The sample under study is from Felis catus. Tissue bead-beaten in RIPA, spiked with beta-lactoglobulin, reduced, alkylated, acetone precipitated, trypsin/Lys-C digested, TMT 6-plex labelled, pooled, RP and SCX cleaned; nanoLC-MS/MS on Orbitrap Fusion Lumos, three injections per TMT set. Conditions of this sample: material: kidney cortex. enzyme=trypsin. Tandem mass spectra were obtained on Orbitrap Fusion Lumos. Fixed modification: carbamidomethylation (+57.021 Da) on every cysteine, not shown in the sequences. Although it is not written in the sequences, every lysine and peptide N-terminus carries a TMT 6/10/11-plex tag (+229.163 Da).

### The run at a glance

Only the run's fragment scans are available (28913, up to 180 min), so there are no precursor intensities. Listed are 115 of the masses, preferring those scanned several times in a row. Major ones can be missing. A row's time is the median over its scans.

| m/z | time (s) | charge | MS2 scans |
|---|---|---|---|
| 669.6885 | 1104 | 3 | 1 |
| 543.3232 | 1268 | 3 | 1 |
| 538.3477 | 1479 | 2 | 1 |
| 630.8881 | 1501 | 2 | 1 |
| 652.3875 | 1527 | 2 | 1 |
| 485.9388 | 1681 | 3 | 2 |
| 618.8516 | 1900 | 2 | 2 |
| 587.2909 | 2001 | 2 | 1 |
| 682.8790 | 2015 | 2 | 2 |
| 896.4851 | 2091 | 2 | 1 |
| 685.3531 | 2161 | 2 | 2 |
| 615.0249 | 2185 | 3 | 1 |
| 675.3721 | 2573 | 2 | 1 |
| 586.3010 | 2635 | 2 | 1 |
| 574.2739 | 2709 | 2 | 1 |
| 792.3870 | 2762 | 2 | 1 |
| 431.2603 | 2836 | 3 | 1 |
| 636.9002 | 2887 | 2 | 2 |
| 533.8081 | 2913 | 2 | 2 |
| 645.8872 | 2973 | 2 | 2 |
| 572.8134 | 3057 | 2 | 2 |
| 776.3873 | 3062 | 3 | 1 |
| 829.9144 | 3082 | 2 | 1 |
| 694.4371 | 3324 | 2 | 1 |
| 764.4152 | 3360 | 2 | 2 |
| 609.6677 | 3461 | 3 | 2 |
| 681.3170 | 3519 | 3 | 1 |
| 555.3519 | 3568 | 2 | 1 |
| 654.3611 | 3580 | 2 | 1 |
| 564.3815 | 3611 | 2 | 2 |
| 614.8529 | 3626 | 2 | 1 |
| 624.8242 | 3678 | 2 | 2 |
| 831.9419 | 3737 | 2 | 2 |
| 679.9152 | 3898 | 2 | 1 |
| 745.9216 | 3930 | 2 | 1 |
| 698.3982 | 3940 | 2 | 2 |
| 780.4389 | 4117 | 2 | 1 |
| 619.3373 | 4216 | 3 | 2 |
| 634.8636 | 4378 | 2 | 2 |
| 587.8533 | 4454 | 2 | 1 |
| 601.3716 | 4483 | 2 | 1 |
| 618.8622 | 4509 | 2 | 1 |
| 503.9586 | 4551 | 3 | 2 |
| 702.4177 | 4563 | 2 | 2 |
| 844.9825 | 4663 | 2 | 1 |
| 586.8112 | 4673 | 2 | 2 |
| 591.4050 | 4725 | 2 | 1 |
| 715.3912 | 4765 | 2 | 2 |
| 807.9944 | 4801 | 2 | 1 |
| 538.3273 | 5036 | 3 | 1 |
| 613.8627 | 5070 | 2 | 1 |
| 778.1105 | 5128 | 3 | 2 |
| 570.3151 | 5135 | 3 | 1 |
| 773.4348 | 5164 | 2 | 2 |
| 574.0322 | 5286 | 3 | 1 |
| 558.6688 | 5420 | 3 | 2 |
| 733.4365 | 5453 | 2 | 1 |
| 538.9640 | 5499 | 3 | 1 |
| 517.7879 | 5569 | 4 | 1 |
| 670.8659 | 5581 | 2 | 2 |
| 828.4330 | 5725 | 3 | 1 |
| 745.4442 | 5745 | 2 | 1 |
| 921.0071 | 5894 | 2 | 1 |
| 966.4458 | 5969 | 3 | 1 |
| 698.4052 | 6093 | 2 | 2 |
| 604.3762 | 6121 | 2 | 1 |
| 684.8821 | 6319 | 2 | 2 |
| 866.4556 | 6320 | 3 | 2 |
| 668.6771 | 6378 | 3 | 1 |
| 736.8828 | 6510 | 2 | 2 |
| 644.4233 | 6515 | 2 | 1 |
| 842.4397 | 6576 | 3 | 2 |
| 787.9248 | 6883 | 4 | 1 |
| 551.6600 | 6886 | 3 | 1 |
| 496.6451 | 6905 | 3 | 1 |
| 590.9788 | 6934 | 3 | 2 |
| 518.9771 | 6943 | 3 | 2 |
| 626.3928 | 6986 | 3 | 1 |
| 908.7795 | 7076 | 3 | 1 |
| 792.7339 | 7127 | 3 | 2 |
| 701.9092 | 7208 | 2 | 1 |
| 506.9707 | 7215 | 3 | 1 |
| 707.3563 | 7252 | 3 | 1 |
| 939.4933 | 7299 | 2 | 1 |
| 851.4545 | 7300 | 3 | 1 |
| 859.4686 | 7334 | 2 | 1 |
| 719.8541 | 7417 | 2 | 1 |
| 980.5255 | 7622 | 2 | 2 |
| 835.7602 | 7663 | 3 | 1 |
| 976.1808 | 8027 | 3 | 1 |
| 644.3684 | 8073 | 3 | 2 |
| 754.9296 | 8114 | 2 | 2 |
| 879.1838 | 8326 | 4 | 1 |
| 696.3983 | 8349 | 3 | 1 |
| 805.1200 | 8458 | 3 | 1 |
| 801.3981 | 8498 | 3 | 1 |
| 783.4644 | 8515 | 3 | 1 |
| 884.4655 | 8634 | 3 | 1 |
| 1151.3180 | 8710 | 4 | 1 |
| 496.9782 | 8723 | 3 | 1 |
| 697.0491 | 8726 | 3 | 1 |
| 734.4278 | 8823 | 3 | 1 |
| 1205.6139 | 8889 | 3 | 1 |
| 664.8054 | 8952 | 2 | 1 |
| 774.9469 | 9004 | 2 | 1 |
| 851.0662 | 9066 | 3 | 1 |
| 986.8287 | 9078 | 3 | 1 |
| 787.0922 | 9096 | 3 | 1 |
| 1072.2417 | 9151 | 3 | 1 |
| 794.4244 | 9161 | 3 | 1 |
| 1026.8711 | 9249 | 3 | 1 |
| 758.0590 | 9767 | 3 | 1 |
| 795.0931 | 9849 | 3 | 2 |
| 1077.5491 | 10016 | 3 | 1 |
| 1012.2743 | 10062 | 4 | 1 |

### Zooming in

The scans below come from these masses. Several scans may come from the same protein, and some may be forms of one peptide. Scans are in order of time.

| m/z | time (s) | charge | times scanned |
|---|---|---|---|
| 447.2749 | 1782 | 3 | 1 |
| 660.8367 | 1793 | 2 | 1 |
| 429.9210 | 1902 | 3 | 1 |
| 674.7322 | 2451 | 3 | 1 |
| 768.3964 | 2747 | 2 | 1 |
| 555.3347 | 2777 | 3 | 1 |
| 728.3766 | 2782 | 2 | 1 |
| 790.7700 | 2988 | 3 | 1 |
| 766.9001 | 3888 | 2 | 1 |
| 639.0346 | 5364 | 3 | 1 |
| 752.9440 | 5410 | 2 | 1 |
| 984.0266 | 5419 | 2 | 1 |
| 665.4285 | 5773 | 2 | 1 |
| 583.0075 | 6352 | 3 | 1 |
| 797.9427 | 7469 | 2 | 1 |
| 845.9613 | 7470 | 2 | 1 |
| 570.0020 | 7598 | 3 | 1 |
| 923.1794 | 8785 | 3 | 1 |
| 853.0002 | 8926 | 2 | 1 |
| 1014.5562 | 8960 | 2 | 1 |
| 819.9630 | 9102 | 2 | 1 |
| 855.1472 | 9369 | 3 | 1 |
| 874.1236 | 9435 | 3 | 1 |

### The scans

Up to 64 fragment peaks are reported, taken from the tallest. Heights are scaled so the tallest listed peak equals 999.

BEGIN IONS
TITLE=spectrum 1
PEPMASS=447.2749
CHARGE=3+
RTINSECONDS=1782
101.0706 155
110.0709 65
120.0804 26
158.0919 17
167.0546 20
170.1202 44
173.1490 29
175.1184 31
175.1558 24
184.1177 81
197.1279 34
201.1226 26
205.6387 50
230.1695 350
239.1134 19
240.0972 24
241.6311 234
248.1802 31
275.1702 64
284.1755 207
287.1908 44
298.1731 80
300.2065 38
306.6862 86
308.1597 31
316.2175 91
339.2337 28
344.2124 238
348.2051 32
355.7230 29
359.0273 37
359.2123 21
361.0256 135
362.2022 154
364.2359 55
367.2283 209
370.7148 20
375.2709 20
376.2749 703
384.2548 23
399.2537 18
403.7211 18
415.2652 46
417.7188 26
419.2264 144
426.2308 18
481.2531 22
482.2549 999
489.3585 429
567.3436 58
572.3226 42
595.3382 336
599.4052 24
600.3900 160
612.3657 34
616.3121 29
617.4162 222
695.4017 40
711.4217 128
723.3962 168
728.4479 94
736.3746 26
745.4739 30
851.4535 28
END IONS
Ion assignments: {"y1 +K": 376.2749, "y2 +L": 489.3585, "y3 +Q": 617.4162, "y4 +Q": 745.4739, "b1 +H": 367.2283, "b1++": 184.1177, "b2 +D": 482.2549, "b2++": 241.6311, "b3 +L": 595.3382, "b3++": 298.1731, "b4 +Q": 723.3962, "b4++": 362.2022, "b5 +Q": 851.4535, "b5++": 426.2308, "y3-H2O": 599.4052, "y3-NH3": 600.3900, "y4-NH3": 728.4479, "b5-NH3++": 417.7188, "a1": 339.2337, "a3": 567.3436, "a4": 695.4017, "Imm-Q": 101.0706, "Imm-H": 110.0709, "cleaved tag": 230.1695}
Matches:
  HDLQQLK: almost certain

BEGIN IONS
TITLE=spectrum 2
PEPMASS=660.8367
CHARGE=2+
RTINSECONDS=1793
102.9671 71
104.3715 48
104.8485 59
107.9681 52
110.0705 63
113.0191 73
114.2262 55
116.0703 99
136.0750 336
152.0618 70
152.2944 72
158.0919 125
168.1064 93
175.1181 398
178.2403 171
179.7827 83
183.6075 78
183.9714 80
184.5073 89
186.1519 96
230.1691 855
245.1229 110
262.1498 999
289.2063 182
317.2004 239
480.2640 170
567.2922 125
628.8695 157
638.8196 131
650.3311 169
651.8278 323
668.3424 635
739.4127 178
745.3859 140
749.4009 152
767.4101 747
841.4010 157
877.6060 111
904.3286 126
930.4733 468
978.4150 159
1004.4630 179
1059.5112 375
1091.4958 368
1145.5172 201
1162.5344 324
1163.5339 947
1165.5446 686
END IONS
Ion assignments: {"y1 +R": 175.1181, "y2 +S": 262.1498, "y7": 841.4010, "y8 +Y": 1004.4630, "b1 +S": 317.2004, "b2 +Y": 480.2640, "b3 +S": 567.2922, "b4 +T": 668.3424, "b5 +V": 767.4101, "b6 +Y": 930.4733, "b7 +E": 1059.5112, "y1-NH3": 158.0919, "y2-NH3": 245.1229, "b4-H2O": 650.3311, "b5-H2O": 749.4009, "a1": 289.2063, "a5": 739.4127, "precursor-H2O++": 651.8278, "Imm-Y": 136.0750, "cleaved tag": 230.1691}
Matches:
  SYSTVYESR: almost certain

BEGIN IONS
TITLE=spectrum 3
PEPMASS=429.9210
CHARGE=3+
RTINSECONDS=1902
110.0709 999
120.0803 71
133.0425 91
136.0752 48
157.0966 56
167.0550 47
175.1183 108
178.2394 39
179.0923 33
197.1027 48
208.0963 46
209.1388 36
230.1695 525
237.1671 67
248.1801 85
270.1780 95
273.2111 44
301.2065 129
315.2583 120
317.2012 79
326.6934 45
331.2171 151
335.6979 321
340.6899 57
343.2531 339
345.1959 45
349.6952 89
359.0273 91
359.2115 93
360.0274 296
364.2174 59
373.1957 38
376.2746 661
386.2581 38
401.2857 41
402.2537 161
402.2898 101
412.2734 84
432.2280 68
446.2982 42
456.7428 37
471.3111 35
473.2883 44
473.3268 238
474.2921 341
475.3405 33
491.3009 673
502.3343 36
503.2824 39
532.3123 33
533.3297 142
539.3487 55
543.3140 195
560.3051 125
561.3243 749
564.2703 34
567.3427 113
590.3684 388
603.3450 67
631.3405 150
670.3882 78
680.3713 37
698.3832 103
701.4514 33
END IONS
Ion assignments: {"y1 +K": 376.2746, "y2 +D": 491.3009, "y3 +V": 590.3684, "y4++ +H": 364.2174, "b1 +L": 343.2531, "b2 +M": 474.2921, "b3 +S": 561.3243, "b4 +H": 698.3832, "b4++": 349.6952, "b6++ +VD": 456.7428, "y2-H2O": 473.2883, "b3-H2O": 543.3140, "b4-H2O": 680.3713, "b4-H2O++": 340.6899, "a1": 315.2583, "a2": 446.2982, "a3": 533.3297, "a4": 670.3882, "Imm-H": 110.0709, "cleaved tag": 230.1695}
Matches:
  LMSHVDK: almost certain

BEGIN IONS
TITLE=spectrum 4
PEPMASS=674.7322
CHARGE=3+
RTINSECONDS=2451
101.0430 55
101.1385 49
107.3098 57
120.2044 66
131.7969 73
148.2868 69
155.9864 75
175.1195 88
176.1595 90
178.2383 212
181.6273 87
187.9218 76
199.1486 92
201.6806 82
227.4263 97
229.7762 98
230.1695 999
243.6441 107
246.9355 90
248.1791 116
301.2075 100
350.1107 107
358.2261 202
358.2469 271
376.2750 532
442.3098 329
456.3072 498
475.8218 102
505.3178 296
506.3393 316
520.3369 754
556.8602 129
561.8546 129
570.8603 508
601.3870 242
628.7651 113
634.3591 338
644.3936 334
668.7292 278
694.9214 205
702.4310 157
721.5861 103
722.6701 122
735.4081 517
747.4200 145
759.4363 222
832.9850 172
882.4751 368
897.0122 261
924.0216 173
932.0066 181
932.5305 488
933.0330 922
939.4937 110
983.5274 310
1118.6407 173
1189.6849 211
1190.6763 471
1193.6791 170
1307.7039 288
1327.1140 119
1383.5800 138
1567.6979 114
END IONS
Ion assignments: {"y1 +K": 376.2750, "y2 +E": 505.3178, "y3 +E": 634.3591, "y4 +T": 735.4081, "y5 +F": 882.4751, "y6 +T": 983.5274, "y9 +PVQ": 1307.7039, "y10++ +K": 832.9850, "b1 +Q": 358.2261, "b2++ +K": 358.2469, "b4++ +PV": 456.3072, "b5++ +Q": 520.3369, "b6++ +T": 570.8603, "b7++ +F": 644.3936, "b8++ +T": 694.9214, "b9++ +E": 759.4363, "b6-H2O++": 561.8546, "precursor-H2O+++": 668.7292, "cleaved tag": 230.1695}
Matches:
  QKPVQTFTEEK: almost certain

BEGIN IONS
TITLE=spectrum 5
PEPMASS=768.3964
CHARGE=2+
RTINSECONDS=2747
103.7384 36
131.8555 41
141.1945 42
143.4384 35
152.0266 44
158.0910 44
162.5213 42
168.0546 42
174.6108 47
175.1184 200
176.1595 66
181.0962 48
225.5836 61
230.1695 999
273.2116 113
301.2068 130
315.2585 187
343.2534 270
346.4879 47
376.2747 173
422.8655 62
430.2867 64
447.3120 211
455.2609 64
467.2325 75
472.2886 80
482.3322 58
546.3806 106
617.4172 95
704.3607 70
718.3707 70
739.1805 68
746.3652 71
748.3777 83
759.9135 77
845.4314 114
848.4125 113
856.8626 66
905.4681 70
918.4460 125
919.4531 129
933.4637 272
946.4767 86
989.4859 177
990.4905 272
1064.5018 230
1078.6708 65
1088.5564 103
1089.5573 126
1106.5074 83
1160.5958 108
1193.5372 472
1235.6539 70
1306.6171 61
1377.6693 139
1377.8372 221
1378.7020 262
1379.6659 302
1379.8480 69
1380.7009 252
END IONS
Ion assignments: {"y1 +R": 175.1184, "y4 +PTV": 472.2886, "y8": 845.4314, "y9 +T": 946.4767, "y10 +C": 1106.5074, "y11 +S": 1193.5372, "b1 +I": 343.2534, "b2 +S": 430.2867, "b5 +CTG": 748.3777, "b7 +GQ": 933.4637, "b8 +M": 1064.5018, "y1-NH3": 158.0910, "y4-NH3": 455.2609, "a1": 315.2585, "a7": 905.4681, "cleaved tag": 230.1695}
Matches:
  ISCTGGQMPTVR: almost certain

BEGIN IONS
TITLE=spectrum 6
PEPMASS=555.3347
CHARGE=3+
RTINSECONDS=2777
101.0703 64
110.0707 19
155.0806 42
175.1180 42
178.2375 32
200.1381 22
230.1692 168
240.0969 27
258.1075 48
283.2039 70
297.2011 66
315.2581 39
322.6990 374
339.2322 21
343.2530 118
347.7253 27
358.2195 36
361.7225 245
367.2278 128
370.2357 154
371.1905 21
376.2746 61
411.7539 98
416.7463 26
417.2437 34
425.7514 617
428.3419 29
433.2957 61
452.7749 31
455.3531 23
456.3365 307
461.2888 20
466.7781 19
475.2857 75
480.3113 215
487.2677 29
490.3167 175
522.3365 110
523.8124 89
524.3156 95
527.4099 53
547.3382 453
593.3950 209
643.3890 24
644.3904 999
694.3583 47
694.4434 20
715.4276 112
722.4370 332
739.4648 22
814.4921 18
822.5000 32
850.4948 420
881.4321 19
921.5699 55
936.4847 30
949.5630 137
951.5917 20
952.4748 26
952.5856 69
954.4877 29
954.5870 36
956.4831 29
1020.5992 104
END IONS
Ion assignments: {"y1 +K": 376.2746, "y2 +G": 433.2957, "y3 +G": 490.3167, "y4 +G": 547.3382, "y5 +P": 644.3904, "y5++": 322.6990, "y6 +A": 715.4276, "y6++": 358.2195, "y7 +V": 814.4921, "b1 +H": 367.2278, "b2 +L": 480.3113, "b3 +L": 593.3950, "b3++": 297.2011, "b4 +E": 722.4370, "b4++": 361.7225, "b5 +Q": 850.4948, "b5++": 425.7514, "b6 +V": 949.5630, "b6++": 475.2857, "b7 +A": 1020.5992, "b5-H2O++": 416.7463, "a1": 339.2322, "a4": 694.4434, "a5": 822.5000, "a6": 921.5699, "internal PG": 155.0806, "internal EQ-H2O": 240.0969, "internal EQ": 258.1075, "internal LEQ": 371.1905, "Imm-Q": 101.0703, "Imm-H": 110.0707, "cleaved tag": 230.1692}
Matches:
  HLLEQVAPGGGK: almost certain

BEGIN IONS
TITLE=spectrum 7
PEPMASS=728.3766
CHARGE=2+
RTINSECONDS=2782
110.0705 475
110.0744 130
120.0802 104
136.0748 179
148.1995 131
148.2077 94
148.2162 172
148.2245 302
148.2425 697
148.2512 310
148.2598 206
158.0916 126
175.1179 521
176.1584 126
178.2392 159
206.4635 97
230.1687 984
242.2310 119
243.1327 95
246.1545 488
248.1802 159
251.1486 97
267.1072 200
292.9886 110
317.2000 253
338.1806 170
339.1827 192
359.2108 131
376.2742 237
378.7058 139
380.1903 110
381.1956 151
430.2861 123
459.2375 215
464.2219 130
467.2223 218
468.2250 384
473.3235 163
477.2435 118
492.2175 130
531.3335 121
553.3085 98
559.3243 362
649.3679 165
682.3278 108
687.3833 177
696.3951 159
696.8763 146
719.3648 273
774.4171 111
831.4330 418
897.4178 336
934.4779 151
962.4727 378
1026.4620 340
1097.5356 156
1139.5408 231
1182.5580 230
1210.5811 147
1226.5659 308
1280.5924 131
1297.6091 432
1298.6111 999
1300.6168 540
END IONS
Ion assignments: {"y1 +R": 175.1179, "y6": 682.3278, "y8 +QS": 897.4178, "y9 +E": 1026.4620, "y10 +I": 1139.5408, "b1 +S": 317.2000, "b2 +I": 430.2861, "b3 +E": 559.3243, "b4 +Q": 687.3833, "b5 +S": 774.4171, "b6 +G": 831.4330, "b7 +M": 962.4727, "b9 +YG": 1182.5580, "y1-NH3": 158.0916, "y4-NH3": 477.2435, "a3": 531.3335, "a7": 934.4779, "precursor-H2O++": 719.3648, "Imm-Y": 136.0748, "cleaved tag": 230.1687}
Matches:
  SIEQSGMYGVR: almost certain

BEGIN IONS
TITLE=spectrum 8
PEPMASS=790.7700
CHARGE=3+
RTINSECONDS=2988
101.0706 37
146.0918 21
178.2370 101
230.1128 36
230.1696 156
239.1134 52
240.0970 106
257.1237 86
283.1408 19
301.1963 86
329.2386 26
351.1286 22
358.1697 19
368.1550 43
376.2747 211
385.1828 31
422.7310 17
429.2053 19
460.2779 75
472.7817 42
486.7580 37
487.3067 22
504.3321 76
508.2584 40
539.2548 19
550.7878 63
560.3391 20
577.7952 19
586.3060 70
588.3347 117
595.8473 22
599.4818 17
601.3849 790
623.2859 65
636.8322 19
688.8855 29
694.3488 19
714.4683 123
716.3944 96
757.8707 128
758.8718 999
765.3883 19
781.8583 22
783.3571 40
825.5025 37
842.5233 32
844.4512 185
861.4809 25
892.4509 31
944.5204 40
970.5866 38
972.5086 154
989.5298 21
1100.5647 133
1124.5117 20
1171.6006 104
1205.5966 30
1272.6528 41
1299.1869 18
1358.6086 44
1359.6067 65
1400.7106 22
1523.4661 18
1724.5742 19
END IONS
Ion assignments: {"y1 +K": 376.2747, "y2 +Q": 504.3321, "y3 +P": 601.3849, "y3++": 301.1963, "y4 +L": 714.4683, "y5 +Q": 842.5233, "y6 +Q": 970.5866, "b1 +V": 329.2386, "b2 +M": 460.2779, "b3 +Q": 588.3347, "b4 +Q": 716.3944, "b5 +Q": 844.4512, "b6 +Q": 972.5086, "b7 +Q": 1100.5647, "b8 +A": 1171.6006, "b9 +T": 1272.6528, "b10 +Q": 1400.7106, "y2-NH3": 487.3067, "y5-NH3": 825.5025, "a3": 560.3391, "a6": 944.5204, "internal TQ": 230.1128, "internal QQ": 257.1237, "internal TQQ": 358.1697, "internal QQQ": 385.1828, "internal QQAT": 429.2053, "Imm-Q": 101.0706, "cleaved tag": 230.1696}
Matches:
  VMQQQQQATQQQLPQK: almost certain

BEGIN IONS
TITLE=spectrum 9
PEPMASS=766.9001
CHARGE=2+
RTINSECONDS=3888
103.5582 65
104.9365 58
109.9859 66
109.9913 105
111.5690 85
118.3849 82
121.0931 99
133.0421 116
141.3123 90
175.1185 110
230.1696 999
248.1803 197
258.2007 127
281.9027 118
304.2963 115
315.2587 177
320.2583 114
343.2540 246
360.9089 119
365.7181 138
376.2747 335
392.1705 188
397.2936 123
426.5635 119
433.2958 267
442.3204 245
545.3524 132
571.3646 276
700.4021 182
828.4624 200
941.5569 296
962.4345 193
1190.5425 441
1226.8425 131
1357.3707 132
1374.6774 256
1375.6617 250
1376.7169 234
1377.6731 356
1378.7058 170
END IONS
Ion assignments: {"y1 +R": 175.1185, "y3 +CG": 392.1705, "y8": 962.4345, "y10 +VE": 1190.5425, "b1 +L": 343.2540, "b2 +V": 442.3204, "b3 +E": 571.3646, "b4 +E": 700.4021, "b5 +Q": 828.4624, "b6 +L": 941.5569, "a1": 315.2587, "Imm-C(cam)": 133.0421, "cleaved tag": 230.1696}
Matches:
  LVEEQLAECGR: almost certain

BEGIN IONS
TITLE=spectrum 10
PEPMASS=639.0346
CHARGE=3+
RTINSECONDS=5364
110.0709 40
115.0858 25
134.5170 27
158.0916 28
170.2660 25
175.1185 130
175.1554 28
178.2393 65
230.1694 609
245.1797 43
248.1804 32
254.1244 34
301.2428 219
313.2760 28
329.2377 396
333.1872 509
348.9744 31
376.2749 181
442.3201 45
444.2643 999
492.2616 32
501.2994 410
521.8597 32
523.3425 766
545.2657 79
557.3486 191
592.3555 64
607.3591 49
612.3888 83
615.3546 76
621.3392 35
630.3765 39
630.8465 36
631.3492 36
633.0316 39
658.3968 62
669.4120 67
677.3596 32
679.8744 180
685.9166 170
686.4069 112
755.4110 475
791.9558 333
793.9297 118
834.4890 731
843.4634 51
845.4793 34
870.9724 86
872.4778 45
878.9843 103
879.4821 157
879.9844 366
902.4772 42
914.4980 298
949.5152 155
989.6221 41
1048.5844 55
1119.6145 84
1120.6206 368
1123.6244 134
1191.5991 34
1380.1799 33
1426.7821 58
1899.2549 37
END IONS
Ion assignments: {"y1 +R": 175.1185, "y3 +GT": 333.1872, "y5 +PD": 545.2657, "y7++ +VK": 501.2994, "y9++ +LD": 615.3546, "y10++ +E": 679.8744, "y12++ +ID": 793.9297, "b1 +V": 329.2377, "b2 +I": 442.3201, "b3 +D": 557.3486, "b6 +ELD": 914.4980, "b8++ +VK": 685.9166, "b10++ +PD": 791.9558, "y1-NH3": 158.0916, "a1": 301.2428, "precursor-H2O+++": 633.0316, "internal DVKP": 669.4120, "cleaved tag": 230.1694}
Matches:
  VIDELDVKPDGTR: almost certain

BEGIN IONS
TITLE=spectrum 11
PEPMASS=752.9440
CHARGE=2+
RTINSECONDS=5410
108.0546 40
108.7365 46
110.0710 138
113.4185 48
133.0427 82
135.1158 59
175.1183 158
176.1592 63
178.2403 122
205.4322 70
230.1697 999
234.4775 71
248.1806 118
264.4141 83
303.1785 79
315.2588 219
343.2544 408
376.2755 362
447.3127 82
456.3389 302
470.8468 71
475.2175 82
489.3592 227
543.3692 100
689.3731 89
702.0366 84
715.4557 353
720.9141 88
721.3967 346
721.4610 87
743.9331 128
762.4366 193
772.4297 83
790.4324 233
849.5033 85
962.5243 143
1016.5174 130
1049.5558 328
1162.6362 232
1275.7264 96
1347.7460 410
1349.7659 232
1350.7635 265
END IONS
Ion assignments: {"y1 +K": 376.2755, "y2 +I": 489.3592, "y4 +PE": 715.4557, "y6 +SC": 962.5243, "y7 +S": 1049.5558, "y8 +L": 1162.6362, "b1 +I": 343.2544, "b2 +L": 456.3389, "b3 +S": 543.3692, "b5 +SC": 790.4324, "b5-H2O": 772.4297, "a1": 315.2588, "a5": 762.4366, "precursor-H2O++": 743.9331, "Imm-C(cam)": 133.0427, "cleaved tag": 230.1697}
Matches:
  ILSSCPEIK: almost certain

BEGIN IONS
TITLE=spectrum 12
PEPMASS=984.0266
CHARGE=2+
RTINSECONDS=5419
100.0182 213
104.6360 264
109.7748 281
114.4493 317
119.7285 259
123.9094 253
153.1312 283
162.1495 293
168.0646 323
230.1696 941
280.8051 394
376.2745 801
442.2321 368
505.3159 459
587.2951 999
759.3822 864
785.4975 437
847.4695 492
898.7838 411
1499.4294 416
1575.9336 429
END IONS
Ion assignments: {"y1 +K": 376.2745, "y2 +E": 505.3159, "y6": 847.4695, "b3 +NQD": 587.2951, "b5 +AT": 759.3822, "cleaved tag": 230.1696}
Matches:
  NQDATVYVGGLDEK: highly likely

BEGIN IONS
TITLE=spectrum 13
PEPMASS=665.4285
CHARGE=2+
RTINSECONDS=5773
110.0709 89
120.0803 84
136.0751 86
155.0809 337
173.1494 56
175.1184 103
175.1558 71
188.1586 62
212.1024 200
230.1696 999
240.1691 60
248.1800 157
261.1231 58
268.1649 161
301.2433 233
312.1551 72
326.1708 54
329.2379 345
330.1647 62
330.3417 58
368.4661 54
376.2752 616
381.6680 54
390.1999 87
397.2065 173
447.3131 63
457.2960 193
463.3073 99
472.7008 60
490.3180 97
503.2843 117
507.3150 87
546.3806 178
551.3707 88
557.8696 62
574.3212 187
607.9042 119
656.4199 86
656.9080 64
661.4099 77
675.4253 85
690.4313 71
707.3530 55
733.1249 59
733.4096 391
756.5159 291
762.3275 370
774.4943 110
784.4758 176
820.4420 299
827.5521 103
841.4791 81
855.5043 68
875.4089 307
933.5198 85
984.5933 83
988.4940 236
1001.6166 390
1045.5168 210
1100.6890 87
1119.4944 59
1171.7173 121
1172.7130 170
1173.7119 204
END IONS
Ion assignments: {"y1 +K": 376.2752, "y3 +AV": 546.3806, "y4 +D": 661.4099, "y5 +L": 774.4943, "y7 +QV": 1001.6166, "b1 +V": 329.2379, "b2 +Q": 457.2960, "b5 +VLD": 784.4758, "b6 +A": 855.5043, "y7-NH3": 984.5933, "a1": 301.2433, "precursor-H2O++": 656.4199, "cleaved tag": 230.1696}
Matches:
  VQVLDAVK: almost certain

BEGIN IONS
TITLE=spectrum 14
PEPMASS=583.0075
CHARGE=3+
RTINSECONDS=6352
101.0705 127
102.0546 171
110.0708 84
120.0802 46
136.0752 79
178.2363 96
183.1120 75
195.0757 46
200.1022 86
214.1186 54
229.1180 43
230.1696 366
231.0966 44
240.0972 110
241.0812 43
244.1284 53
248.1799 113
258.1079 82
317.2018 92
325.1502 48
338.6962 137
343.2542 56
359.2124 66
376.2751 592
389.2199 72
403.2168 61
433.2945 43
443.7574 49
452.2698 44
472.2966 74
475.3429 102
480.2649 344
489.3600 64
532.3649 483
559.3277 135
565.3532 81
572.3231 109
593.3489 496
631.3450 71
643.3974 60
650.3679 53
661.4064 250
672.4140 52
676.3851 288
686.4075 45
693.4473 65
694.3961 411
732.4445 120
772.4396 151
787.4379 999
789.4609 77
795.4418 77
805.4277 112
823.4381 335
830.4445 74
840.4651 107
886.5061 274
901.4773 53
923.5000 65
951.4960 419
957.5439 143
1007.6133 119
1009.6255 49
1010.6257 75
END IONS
Ion assignments: {"y1 +K": 376.2751, "y2 +V": 475.3429, "y3 +G": 532.3649, "y4 +E": 661.4064, "y5 +Q": 789.4609, "b1 +L": 343.2542, "b3 +SE": 559.3277, "b4 +I": 672.4140, "b5 +D": 787.4379, "b6 +V": 886.5061, "b7 +A": 957.5439, "y4-H2O": 643.3974, "y5-NH3": 772.4396, "Imm-Q": 101.0705, "Imm-E": 102.0546, "cleaved tag": 230.1696}
Matches:
  LSEIDVAQEGVK isolated at M+1: almost certain

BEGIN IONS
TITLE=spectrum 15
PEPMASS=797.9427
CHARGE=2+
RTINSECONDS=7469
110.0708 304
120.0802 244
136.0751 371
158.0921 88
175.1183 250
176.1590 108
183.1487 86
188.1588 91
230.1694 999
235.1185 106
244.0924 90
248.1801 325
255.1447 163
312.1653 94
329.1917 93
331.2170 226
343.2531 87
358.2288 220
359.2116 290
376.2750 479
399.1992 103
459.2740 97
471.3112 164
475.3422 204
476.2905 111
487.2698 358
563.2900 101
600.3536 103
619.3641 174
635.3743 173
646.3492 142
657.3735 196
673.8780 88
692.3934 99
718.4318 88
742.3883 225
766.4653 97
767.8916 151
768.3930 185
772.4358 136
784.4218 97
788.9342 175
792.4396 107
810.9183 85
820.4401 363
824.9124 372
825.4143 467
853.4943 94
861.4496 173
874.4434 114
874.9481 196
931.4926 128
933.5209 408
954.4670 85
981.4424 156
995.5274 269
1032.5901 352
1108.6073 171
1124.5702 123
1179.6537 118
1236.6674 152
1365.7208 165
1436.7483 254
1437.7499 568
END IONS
Ion assignments: {"y1 +R": 175.1183, "y3 +GP": 329.1917, "y5 +FS": 563.2900, "y9": 995.5274, "y10 +L": 1108.6073, "y11 +Q": 1236.6674, "b1 +E": 359.2116, "b2 +Q": 487.2698, "b3 +L": 600.3536, "b4 +G": 657.3735, "b5 +Y": 820.4401, "b6 +I": 933.5209, "b7 +V": 1032.5901, "b8 +F": 1179.6537, "y1-NH3": 158.0921, "y2-NH3": 255.1447, "y3-NH3": 312.1653, "y4-NH3": 399.1992, "a1": 331.2170, "a2": 459.2740, "a5": 792.4396, "precursor-H2O++": 788.9342, "Imm-F": 120.0802, "Imm-Y": 136.0751, "cleaved tag": 230.1694}
Matches:
  EQLGYIVFSGPR: almost certain

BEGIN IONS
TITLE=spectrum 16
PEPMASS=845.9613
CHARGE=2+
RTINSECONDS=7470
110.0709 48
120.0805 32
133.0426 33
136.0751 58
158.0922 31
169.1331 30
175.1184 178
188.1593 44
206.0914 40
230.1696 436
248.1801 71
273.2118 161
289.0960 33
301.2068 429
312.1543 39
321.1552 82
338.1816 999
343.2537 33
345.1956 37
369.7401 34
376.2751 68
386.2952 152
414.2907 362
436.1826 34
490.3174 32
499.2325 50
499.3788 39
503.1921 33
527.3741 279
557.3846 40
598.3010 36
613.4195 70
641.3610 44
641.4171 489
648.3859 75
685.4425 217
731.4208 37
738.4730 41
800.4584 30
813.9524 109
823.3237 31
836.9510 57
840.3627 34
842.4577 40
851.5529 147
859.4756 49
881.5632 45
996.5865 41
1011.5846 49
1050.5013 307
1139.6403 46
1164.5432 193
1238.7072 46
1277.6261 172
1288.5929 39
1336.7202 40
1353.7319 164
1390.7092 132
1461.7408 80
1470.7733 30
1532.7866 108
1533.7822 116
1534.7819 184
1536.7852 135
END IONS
Ion assignments: {"y1 +R": 175.1184, "y2 +Y": 338.1816, "y6": 840.3627, "y8 +PL": 1050.5013, "y9 +N": 1164.5432, "y10 +L": 1277.6261, "y11 +I": 1390.7092, "b1 +A": 301.2068, "b2 +I": 414.2907, "b3 +L": 527.3741, "b4 +N": 641.4171, "b5 +P": 738.4730, "b6 +L": 851.5529, "b7 +C": 1011.5846, "b8 +Q": 1139.6403, "b9 +V": 1238.7072, "b10 +D": 1353.7319, "y1-NH3": 158.0922, "y2-NH3": 321.1552, "y3-NH3": 436.1826, "b10-NH3": 1336.7202, "a1": 273.2118, "a2": 386.2952, "a3": 499.3788, "a4": 613.4195, "precursor-H2O++": 836.9510, "internal CQ": 289.0960, "internal PLCQ": 499.2325, "internal CQVD": 503.1921, "internal PLCQV": 598.3010, "Imm-C(cam)": 133.0426, "Imm-Y": 136.0751, "cleaved tag": 230.1696}
Matches:
  AILNPLCQVDYR: almost certain

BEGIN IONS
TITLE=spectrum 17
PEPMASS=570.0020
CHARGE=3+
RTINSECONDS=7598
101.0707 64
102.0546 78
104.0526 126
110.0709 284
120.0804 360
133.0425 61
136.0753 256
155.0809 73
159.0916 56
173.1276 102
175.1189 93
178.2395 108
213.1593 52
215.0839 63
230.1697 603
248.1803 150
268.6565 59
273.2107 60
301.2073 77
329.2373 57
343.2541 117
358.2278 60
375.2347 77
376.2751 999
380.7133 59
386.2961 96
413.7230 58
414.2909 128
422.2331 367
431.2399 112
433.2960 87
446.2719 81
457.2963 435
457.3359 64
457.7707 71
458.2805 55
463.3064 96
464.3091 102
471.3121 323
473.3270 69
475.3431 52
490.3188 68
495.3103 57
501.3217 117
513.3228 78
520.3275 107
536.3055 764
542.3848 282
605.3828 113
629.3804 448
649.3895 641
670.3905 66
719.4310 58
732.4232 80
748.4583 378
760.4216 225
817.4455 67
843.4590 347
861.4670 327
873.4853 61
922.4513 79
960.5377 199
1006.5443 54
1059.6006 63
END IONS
Ion assignments: {"y1 +K": 376.2751, "y2 +C": 536.3055, "y2++": 268.6565, "y3 +L": 649.3895, "y4 +V": 748.4583, "b1 +A": 301.2073, "b2 +L": 414.2909, "b3 +S": 501.3217, "b4 +Q": 629.3804, "b5 +M": 760.4216, "b6 +T": 861.4670, "b7 +V": 960.5377, "b8 +V": 1059.6006, "b6-H2O": 843.4590, "a1": 273.2107, "a2": 386.2961, "a3": 473.3270, "a5": 732.4232, "internal VL": 213.1593, "Imm-Q": 101.0707, "Imm-M": 104.0526, "Imm-C(cam)": 133.0425, "cleaved tag": 230.1697}
Matches:
  ALSQMTVVLCK: almost certain

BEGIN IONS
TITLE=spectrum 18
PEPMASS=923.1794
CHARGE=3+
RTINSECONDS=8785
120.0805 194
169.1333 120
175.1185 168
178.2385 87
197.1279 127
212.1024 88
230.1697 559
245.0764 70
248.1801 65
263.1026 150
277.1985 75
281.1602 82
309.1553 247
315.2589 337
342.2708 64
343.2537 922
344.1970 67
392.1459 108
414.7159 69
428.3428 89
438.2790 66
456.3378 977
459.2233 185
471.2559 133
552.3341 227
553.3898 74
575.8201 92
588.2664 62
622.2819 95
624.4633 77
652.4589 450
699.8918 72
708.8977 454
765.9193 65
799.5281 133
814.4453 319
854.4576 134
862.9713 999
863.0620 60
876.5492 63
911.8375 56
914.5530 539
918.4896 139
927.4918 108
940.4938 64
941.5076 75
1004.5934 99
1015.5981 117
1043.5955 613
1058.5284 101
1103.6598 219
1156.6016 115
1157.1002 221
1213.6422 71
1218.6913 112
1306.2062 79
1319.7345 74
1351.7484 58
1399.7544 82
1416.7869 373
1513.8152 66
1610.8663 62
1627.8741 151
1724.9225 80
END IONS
Ion assignments: {"y1 +R": 175.1185, "y5++": 438.2790, "y6 +E": 1004.5934, "y7 +V": 1103.6598, "y7++": 552.3341, "y8 +D": 1218.6913, "y9 +T": 1319.7345, "y10 +P": 1416.7869, "y10++": 708.8977, "y11++ +N": 765.9193, "y12 +P": 1627.8741, "y12++": 814.4453, "y13 +P": 1724.9225, "y13++": 862.9713, "y14++ +E": 927.4918, "y18++": 1156.6016, "b1 +I": 343.2537, "b2 +L": 456.3378, "b3 +P": 553.3898, "b4 +V": 652.4589, "b5 +F": 799.5281, "b6 +D": 914.5530, "b7 +E": 1043.5955, "b10 +PPN": 1351.7484, "y10-NH3": 1399.7544, "y10-H2O++": 699.8918, "y11-NH3": 1513.8152, "y12-NH3": 1610.8663, "y13-NH3++": 854.4576, "y14-H2O++": 918.4896, "a1": 315.2589, "a2": 428.3428, "a4": 624.4633, "a7": 1015.5981, "internal PV-CO": 169.1333, "internal PV": 197.1279, "internal PN": 212.1024, "internal DE": 245.0764, "internal FD": 263.1026, "internal PPN": 309.1553, "internal PVF": 344.1970, "internal FDE": 392.1459, "internal PVFD": 459.2233, "internal PVFDE": 588.2664, "internal PPNPTD": 622.2819, "Imm-F": 120.0805, "cleaved tag": 230.1697, "y18++ isotope": 1157.1002}
Matches:
  ILPVFDEPPNPTDVEETLKR: almost certain

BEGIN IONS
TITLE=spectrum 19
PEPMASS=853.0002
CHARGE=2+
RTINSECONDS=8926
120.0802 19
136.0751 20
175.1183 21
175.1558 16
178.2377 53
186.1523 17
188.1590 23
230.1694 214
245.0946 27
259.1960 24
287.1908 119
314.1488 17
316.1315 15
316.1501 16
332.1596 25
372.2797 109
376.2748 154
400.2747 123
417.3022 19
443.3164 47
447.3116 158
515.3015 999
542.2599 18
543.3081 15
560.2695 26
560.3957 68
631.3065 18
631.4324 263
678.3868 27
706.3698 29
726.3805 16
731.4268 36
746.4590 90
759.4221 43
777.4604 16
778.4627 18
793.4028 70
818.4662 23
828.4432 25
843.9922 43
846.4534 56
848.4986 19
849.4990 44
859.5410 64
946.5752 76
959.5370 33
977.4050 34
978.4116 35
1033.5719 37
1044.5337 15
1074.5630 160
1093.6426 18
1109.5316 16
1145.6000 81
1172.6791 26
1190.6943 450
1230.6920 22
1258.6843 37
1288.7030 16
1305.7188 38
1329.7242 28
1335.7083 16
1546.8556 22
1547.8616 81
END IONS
Ion assignments: {"y1 +K": 376.2748, "y2 +A": 447.3116, "y3 +L": 560.3957, "y4 +A": 631.4324, "y5 +D": 746.4590, "y6 +L": 859.5410, "y7 +S": 946.5752, "y8 +F": 1093.6426, "y9 +P": 1190.6943, "y10 +D": 1305.7188, "b1 +G": 287.1908, "b2 +I": 400.2747, "b3 +D": 515.3015, "b5 +PF": 759.4221, "b6 +S": 846.4534, "b7 +L": 959.5370, "b8 +D": 1074.5630, "b9 +A": 1145.6000, "b10 +L": 1258.6843, "b11 +A": 1329.7242, "y9-H2O": 1172.6791, "y10-NH3": 1288.7030, "b6-H2O": 828.4432, "a1": 259.1960, "a2": 372.2797, "a5": 731.4268, "a10": 1230.6920, "precursor-H2O++": 843.9922, "internal PFS-H2O": 314.1488, "internal SLD": 316.1501, "internal PFS": 332.1596, "internal PFSLD": 560.2695, "internal PFSLDA": 631.3065, "Imm-F": 120.0802, "cleaved tag": 230.1694}
Matches:
  GIDPFSLDALAK: almost certain
Further peaks fit a co-eluting peptide: QGQYSPM[Oxidation]AIEEQVAVIYAGVR, 3+, precursor 852.11. Ions: y1 175.1183, b3 543.3081, y6 678.3868, b4 706.3698, y7 777.4604, b5 793.4028, y8 848.4986

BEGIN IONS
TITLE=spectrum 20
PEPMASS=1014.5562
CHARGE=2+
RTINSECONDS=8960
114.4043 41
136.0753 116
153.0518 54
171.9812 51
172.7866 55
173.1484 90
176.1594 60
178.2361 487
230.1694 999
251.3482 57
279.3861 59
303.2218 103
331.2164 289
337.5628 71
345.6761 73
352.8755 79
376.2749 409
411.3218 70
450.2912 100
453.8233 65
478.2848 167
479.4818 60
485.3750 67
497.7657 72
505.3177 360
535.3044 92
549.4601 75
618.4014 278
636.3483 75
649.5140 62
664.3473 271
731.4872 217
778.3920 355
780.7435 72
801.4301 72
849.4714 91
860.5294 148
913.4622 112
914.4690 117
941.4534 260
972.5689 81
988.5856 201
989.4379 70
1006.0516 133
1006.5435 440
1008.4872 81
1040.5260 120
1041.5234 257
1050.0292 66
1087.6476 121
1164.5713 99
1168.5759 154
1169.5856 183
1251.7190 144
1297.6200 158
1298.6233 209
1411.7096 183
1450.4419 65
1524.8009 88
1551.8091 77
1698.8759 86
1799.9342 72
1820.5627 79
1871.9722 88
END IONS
Ion assignments: {"y1 +K": 376.2749, "y2 +E": 505.3177, "y3 +L": 618.4014, "y4 +L": 731.4872, "y5 +E": 860.5294, "y6 +Q": 988.5856, "y7 +V": 1087.6476, "b1 +T": 331.2164, "b2 +F": 478.2848, "b3 +G": 535.3044, "b4 +E": 664.3473, "b5 +N": 778.3920, "b6 +Y": 941.4534, "b7 +V": 1040.5260, "b8 +Q": 1168.5759, "b9 +E": 1297.6200, "a1": 303.2218, "a2": 450.2912, "a6": 913.4622, "precursor-NH3++": 1006.0516, "Imm-Y": 136.0753, "cleaved tag": 230.1694, "a6 isotope": 914.4690, "b8 isotope": 1169.5856, "b9 isotope": 1298.6233}
Matches:
  TFGENYVQELLEK: almost certain

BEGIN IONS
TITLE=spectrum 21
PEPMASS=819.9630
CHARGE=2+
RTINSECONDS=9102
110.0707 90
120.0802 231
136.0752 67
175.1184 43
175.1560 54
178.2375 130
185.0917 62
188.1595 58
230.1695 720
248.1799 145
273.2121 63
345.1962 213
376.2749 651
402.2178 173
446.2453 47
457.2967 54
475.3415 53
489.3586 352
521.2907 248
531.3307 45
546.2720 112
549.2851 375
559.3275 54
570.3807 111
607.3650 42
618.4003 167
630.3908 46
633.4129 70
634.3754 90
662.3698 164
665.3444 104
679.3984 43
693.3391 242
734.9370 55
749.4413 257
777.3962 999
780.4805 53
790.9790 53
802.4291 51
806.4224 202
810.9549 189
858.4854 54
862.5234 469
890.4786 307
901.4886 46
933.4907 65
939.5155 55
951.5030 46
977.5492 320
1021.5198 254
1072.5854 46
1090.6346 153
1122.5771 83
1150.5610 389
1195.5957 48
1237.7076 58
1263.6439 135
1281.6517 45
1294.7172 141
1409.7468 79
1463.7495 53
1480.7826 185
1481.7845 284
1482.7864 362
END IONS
Ion assignments: {"y1 +K": 376.2749, "y2 +L": 489.3586, "y3 +E": 618.4003, "y4 +M": 749.4413, "y5 +L": 862.5234, "y6 +D": 977.5492, "y7 +I": 1090.6346, "y8 +F": 1237.7076, "y9 +G": 1294.7172, "b1 +D": 345.1962, "b2 +G": 402.2178, "b3 +F": 549.2851, "b4 +I": 662.3698, "b5 +D": 777.3962, "b6 +L": 890.4786, "b7 +M": 1021.5198, "b8 +E": 1150.5610, "b9 +L": 1263.6439, "a3": 521.2907, "a4": 634.3754, "precursor-H2O++": 810.9549, "Imm-F": 120.0802, "cleaved tag": 230.1695}
Matches:
  DGFIDLMELK: almost certain

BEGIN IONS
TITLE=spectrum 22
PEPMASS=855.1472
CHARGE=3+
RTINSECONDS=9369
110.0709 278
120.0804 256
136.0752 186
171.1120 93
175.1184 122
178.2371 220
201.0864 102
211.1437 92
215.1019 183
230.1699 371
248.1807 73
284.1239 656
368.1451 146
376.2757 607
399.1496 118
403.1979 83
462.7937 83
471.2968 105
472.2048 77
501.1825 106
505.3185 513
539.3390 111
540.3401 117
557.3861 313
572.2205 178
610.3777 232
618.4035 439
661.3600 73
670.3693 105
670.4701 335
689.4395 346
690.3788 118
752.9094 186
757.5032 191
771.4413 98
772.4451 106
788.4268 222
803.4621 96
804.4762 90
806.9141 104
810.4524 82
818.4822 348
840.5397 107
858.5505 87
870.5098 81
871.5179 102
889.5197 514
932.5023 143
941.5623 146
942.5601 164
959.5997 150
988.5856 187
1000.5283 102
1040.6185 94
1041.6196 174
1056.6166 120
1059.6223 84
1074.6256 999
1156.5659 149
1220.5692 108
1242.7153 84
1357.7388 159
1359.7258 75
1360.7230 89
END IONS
Ion assignments: {"y1 +K": 376.2757, "y2 +E": 505.3185, "y3 +L": 618.4035, "y4 +A": 689.4395, "y5 +E": 818.4822, "y6 +A": 889.5197, "y7 +V": 988.5856, "y8 +A": 1059.6223, "y10++ +DF": 661.3600, "b3 +TIL": 557.3861, "b4 +L": 670.4701, "b5 +S": 757.5032, "b6 +T": 858.5505, "b7 +T": 959.5997, "b8 +D": 1074.6256, "b10 +PA": 1242.7153, "b11 +D": 1357.7388, "y8-H2O": 1041.6196, "b6-H2O": 840.5397, "b8-H2O": 1056.6166, "internal AV": 171.1120, "internal AE": 201.0864, "internal DPA": 284.1239, "internal DPAD": 399.1496, "Imm-F": 120.0804, "cleaved tag": 230.1699}
Matches:
  TILLSTTDPADFAVAEALEK: almost certain

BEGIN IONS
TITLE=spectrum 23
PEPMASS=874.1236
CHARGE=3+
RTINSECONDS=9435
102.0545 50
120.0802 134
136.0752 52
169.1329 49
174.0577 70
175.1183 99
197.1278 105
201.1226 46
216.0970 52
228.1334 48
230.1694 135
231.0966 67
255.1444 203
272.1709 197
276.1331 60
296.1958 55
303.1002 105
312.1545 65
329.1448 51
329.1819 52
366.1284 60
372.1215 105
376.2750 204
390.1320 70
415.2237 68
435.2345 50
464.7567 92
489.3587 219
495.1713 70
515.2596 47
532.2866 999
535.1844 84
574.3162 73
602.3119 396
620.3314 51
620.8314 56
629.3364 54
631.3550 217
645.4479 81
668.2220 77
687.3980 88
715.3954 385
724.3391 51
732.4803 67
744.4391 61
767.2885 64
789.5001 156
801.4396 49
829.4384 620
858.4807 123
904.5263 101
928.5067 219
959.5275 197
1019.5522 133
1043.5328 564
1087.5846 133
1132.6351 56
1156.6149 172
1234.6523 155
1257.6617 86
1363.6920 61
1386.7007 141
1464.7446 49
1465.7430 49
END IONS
Ion assignments: {"y1 +R": 175.1183, "y2 +P": 272.1709, "y3 +Y": 435.2345, "y4 +P": 532.2866, "y5 +V": 631.3550, "y6 +L": 744.4391, "y7 +N": 858.4807, "y8 +T": 959.5275, "y9 +Q": 1087.5846, "y10 +F": 1234.6523, "y11 +E": 1363.6920, "y12 +T": 1464.7446, "b4": 602.3119, "b5 +L": 715.3954, "b6 +N": 829.4384, "b7 +V": 928.5067, "b8 +D": 1043.5328, "b9 +L": 1156.6149, "b10 +T": 1257.6617, "b11 +E": 1386.7007, "y2-NH3": 255.1444, "y4-NH3": 515.2596, "a4": 574.3162, "a5": 687.3980, "a6": 801.4396, "internal VP-CO": 169.1329, "internal VP": 197.1278, "internal TN": 216.0970, "internal LN": 228.1334, "internal TE": 231.0966, "internal FQ": 276.1331, "internal NVD": 329.1448, "internal TNL": 329.1819, "Imm-E": 102.0545, "Imm-F": 120.0802, "Imm-Y": 136.0752, "cleaved tag": 230.1694, "y12 isotope": 1465.7430}
Matches:
  FD[Dehydrated]GALNVDLTEFQTNLVPYPR: highly likely

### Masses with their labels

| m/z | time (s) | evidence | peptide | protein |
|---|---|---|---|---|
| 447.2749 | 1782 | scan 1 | HDLQQLK | FAM114A2 |
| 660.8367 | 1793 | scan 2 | SYSTVYESR | SLC1A5 |
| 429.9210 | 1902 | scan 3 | LMSHVDK | AP3D1 |
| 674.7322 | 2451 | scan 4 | QKPVQTFTEEK | TMOD3 |
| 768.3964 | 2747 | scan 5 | ISCTGGQMPTVR | COL6A3 |
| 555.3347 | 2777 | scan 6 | HLLEQVAPGGGK | MRI1 |
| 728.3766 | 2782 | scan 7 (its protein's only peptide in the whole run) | SIEQSGMYGVR | CEBPZOS (rests on one peptide) |
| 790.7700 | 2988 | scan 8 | VMQQQQQATQQQLPQK | SF3A1 |
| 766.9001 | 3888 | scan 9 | LVEEQLAECGR | PLVAP |
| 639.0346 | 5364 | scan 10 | VIDELDVKPDGTR | COL6A3 |
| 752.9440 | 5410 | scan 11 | ILSSCPEIK | PLPBP |
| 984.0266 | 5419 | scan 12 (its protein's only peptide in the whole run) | NQDATVYVGGLDEK | SF3B4 (rests on one peptide) |
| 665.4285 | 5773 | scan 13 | VQVLDAVK | COL6A3 |
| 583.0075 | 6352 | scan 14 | LSEIDVAQEGVK isolated at M+1 | EF-hand domain family member D1 (A0ABI7YDQ4) |
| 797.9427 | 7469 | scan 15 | EQLGYIVFSGPR | IDE |
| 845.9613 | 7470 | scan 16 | AILNPLCQVDYR | SEC23B |
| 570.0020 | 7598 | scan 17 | ALSQMTVVLCK | FAM114A2 |
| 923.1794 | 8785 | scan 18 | ILPVFDEPPNPTDVEETLKR | TMOD3 |
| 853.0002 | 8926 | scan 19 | GIDPFSLDALAK | CCT6A |
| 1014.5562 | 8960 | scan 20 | TFGENYVQELLEK | PLPBP |
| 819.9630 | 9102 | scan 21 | DGFIDLMELK | EF-hand domain family member D1 (A0ABI7YDQ4) |
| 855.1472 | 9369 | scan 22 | TILLSTTDPADFAVAEALEK | AFDN |
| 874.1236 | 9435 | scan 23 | FD[Dehydrated]GALNVDLTEFQTNLVPYPR | Tubulin alpha 1c (A0ABI7ZID2) |

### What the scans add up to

- Scans 1 and 17: 2 peptides of Family with sequence similarity 114 member A2 (FAM114A2, A0ABI7X1I5). These scans cover residues 356-362 and 491-501 of its 569 residues.
- Scans 4 and 18: 2 peptides of Tropomodulin 3 (TMOD3, A0ABI7ZNA3). These scans cover residues 102-112 and 173-192 of its 352 residues.
- Scans 5, 10 and 13: 3 peptides of Collagen type VI alpha 3 chain (COL6A3, A0ABI7X184). These scans cover residues 97-104, 656-668 and 1669-1680 of its 2972 residues.
- Scans 11 and 20: 2 peptides of Pyridoxal phosphate homeostasis protein (PLPBP, A0ABI7ZY91). These scans cover residues 129-141 and 147-155 of its 340 residues.
- Scans 14 and 21: 2 peptides of EF-hand domain family member D1 (A0ABI7YDQ4). These scans cover residues 310-319 and 378-389 of its 442 residues.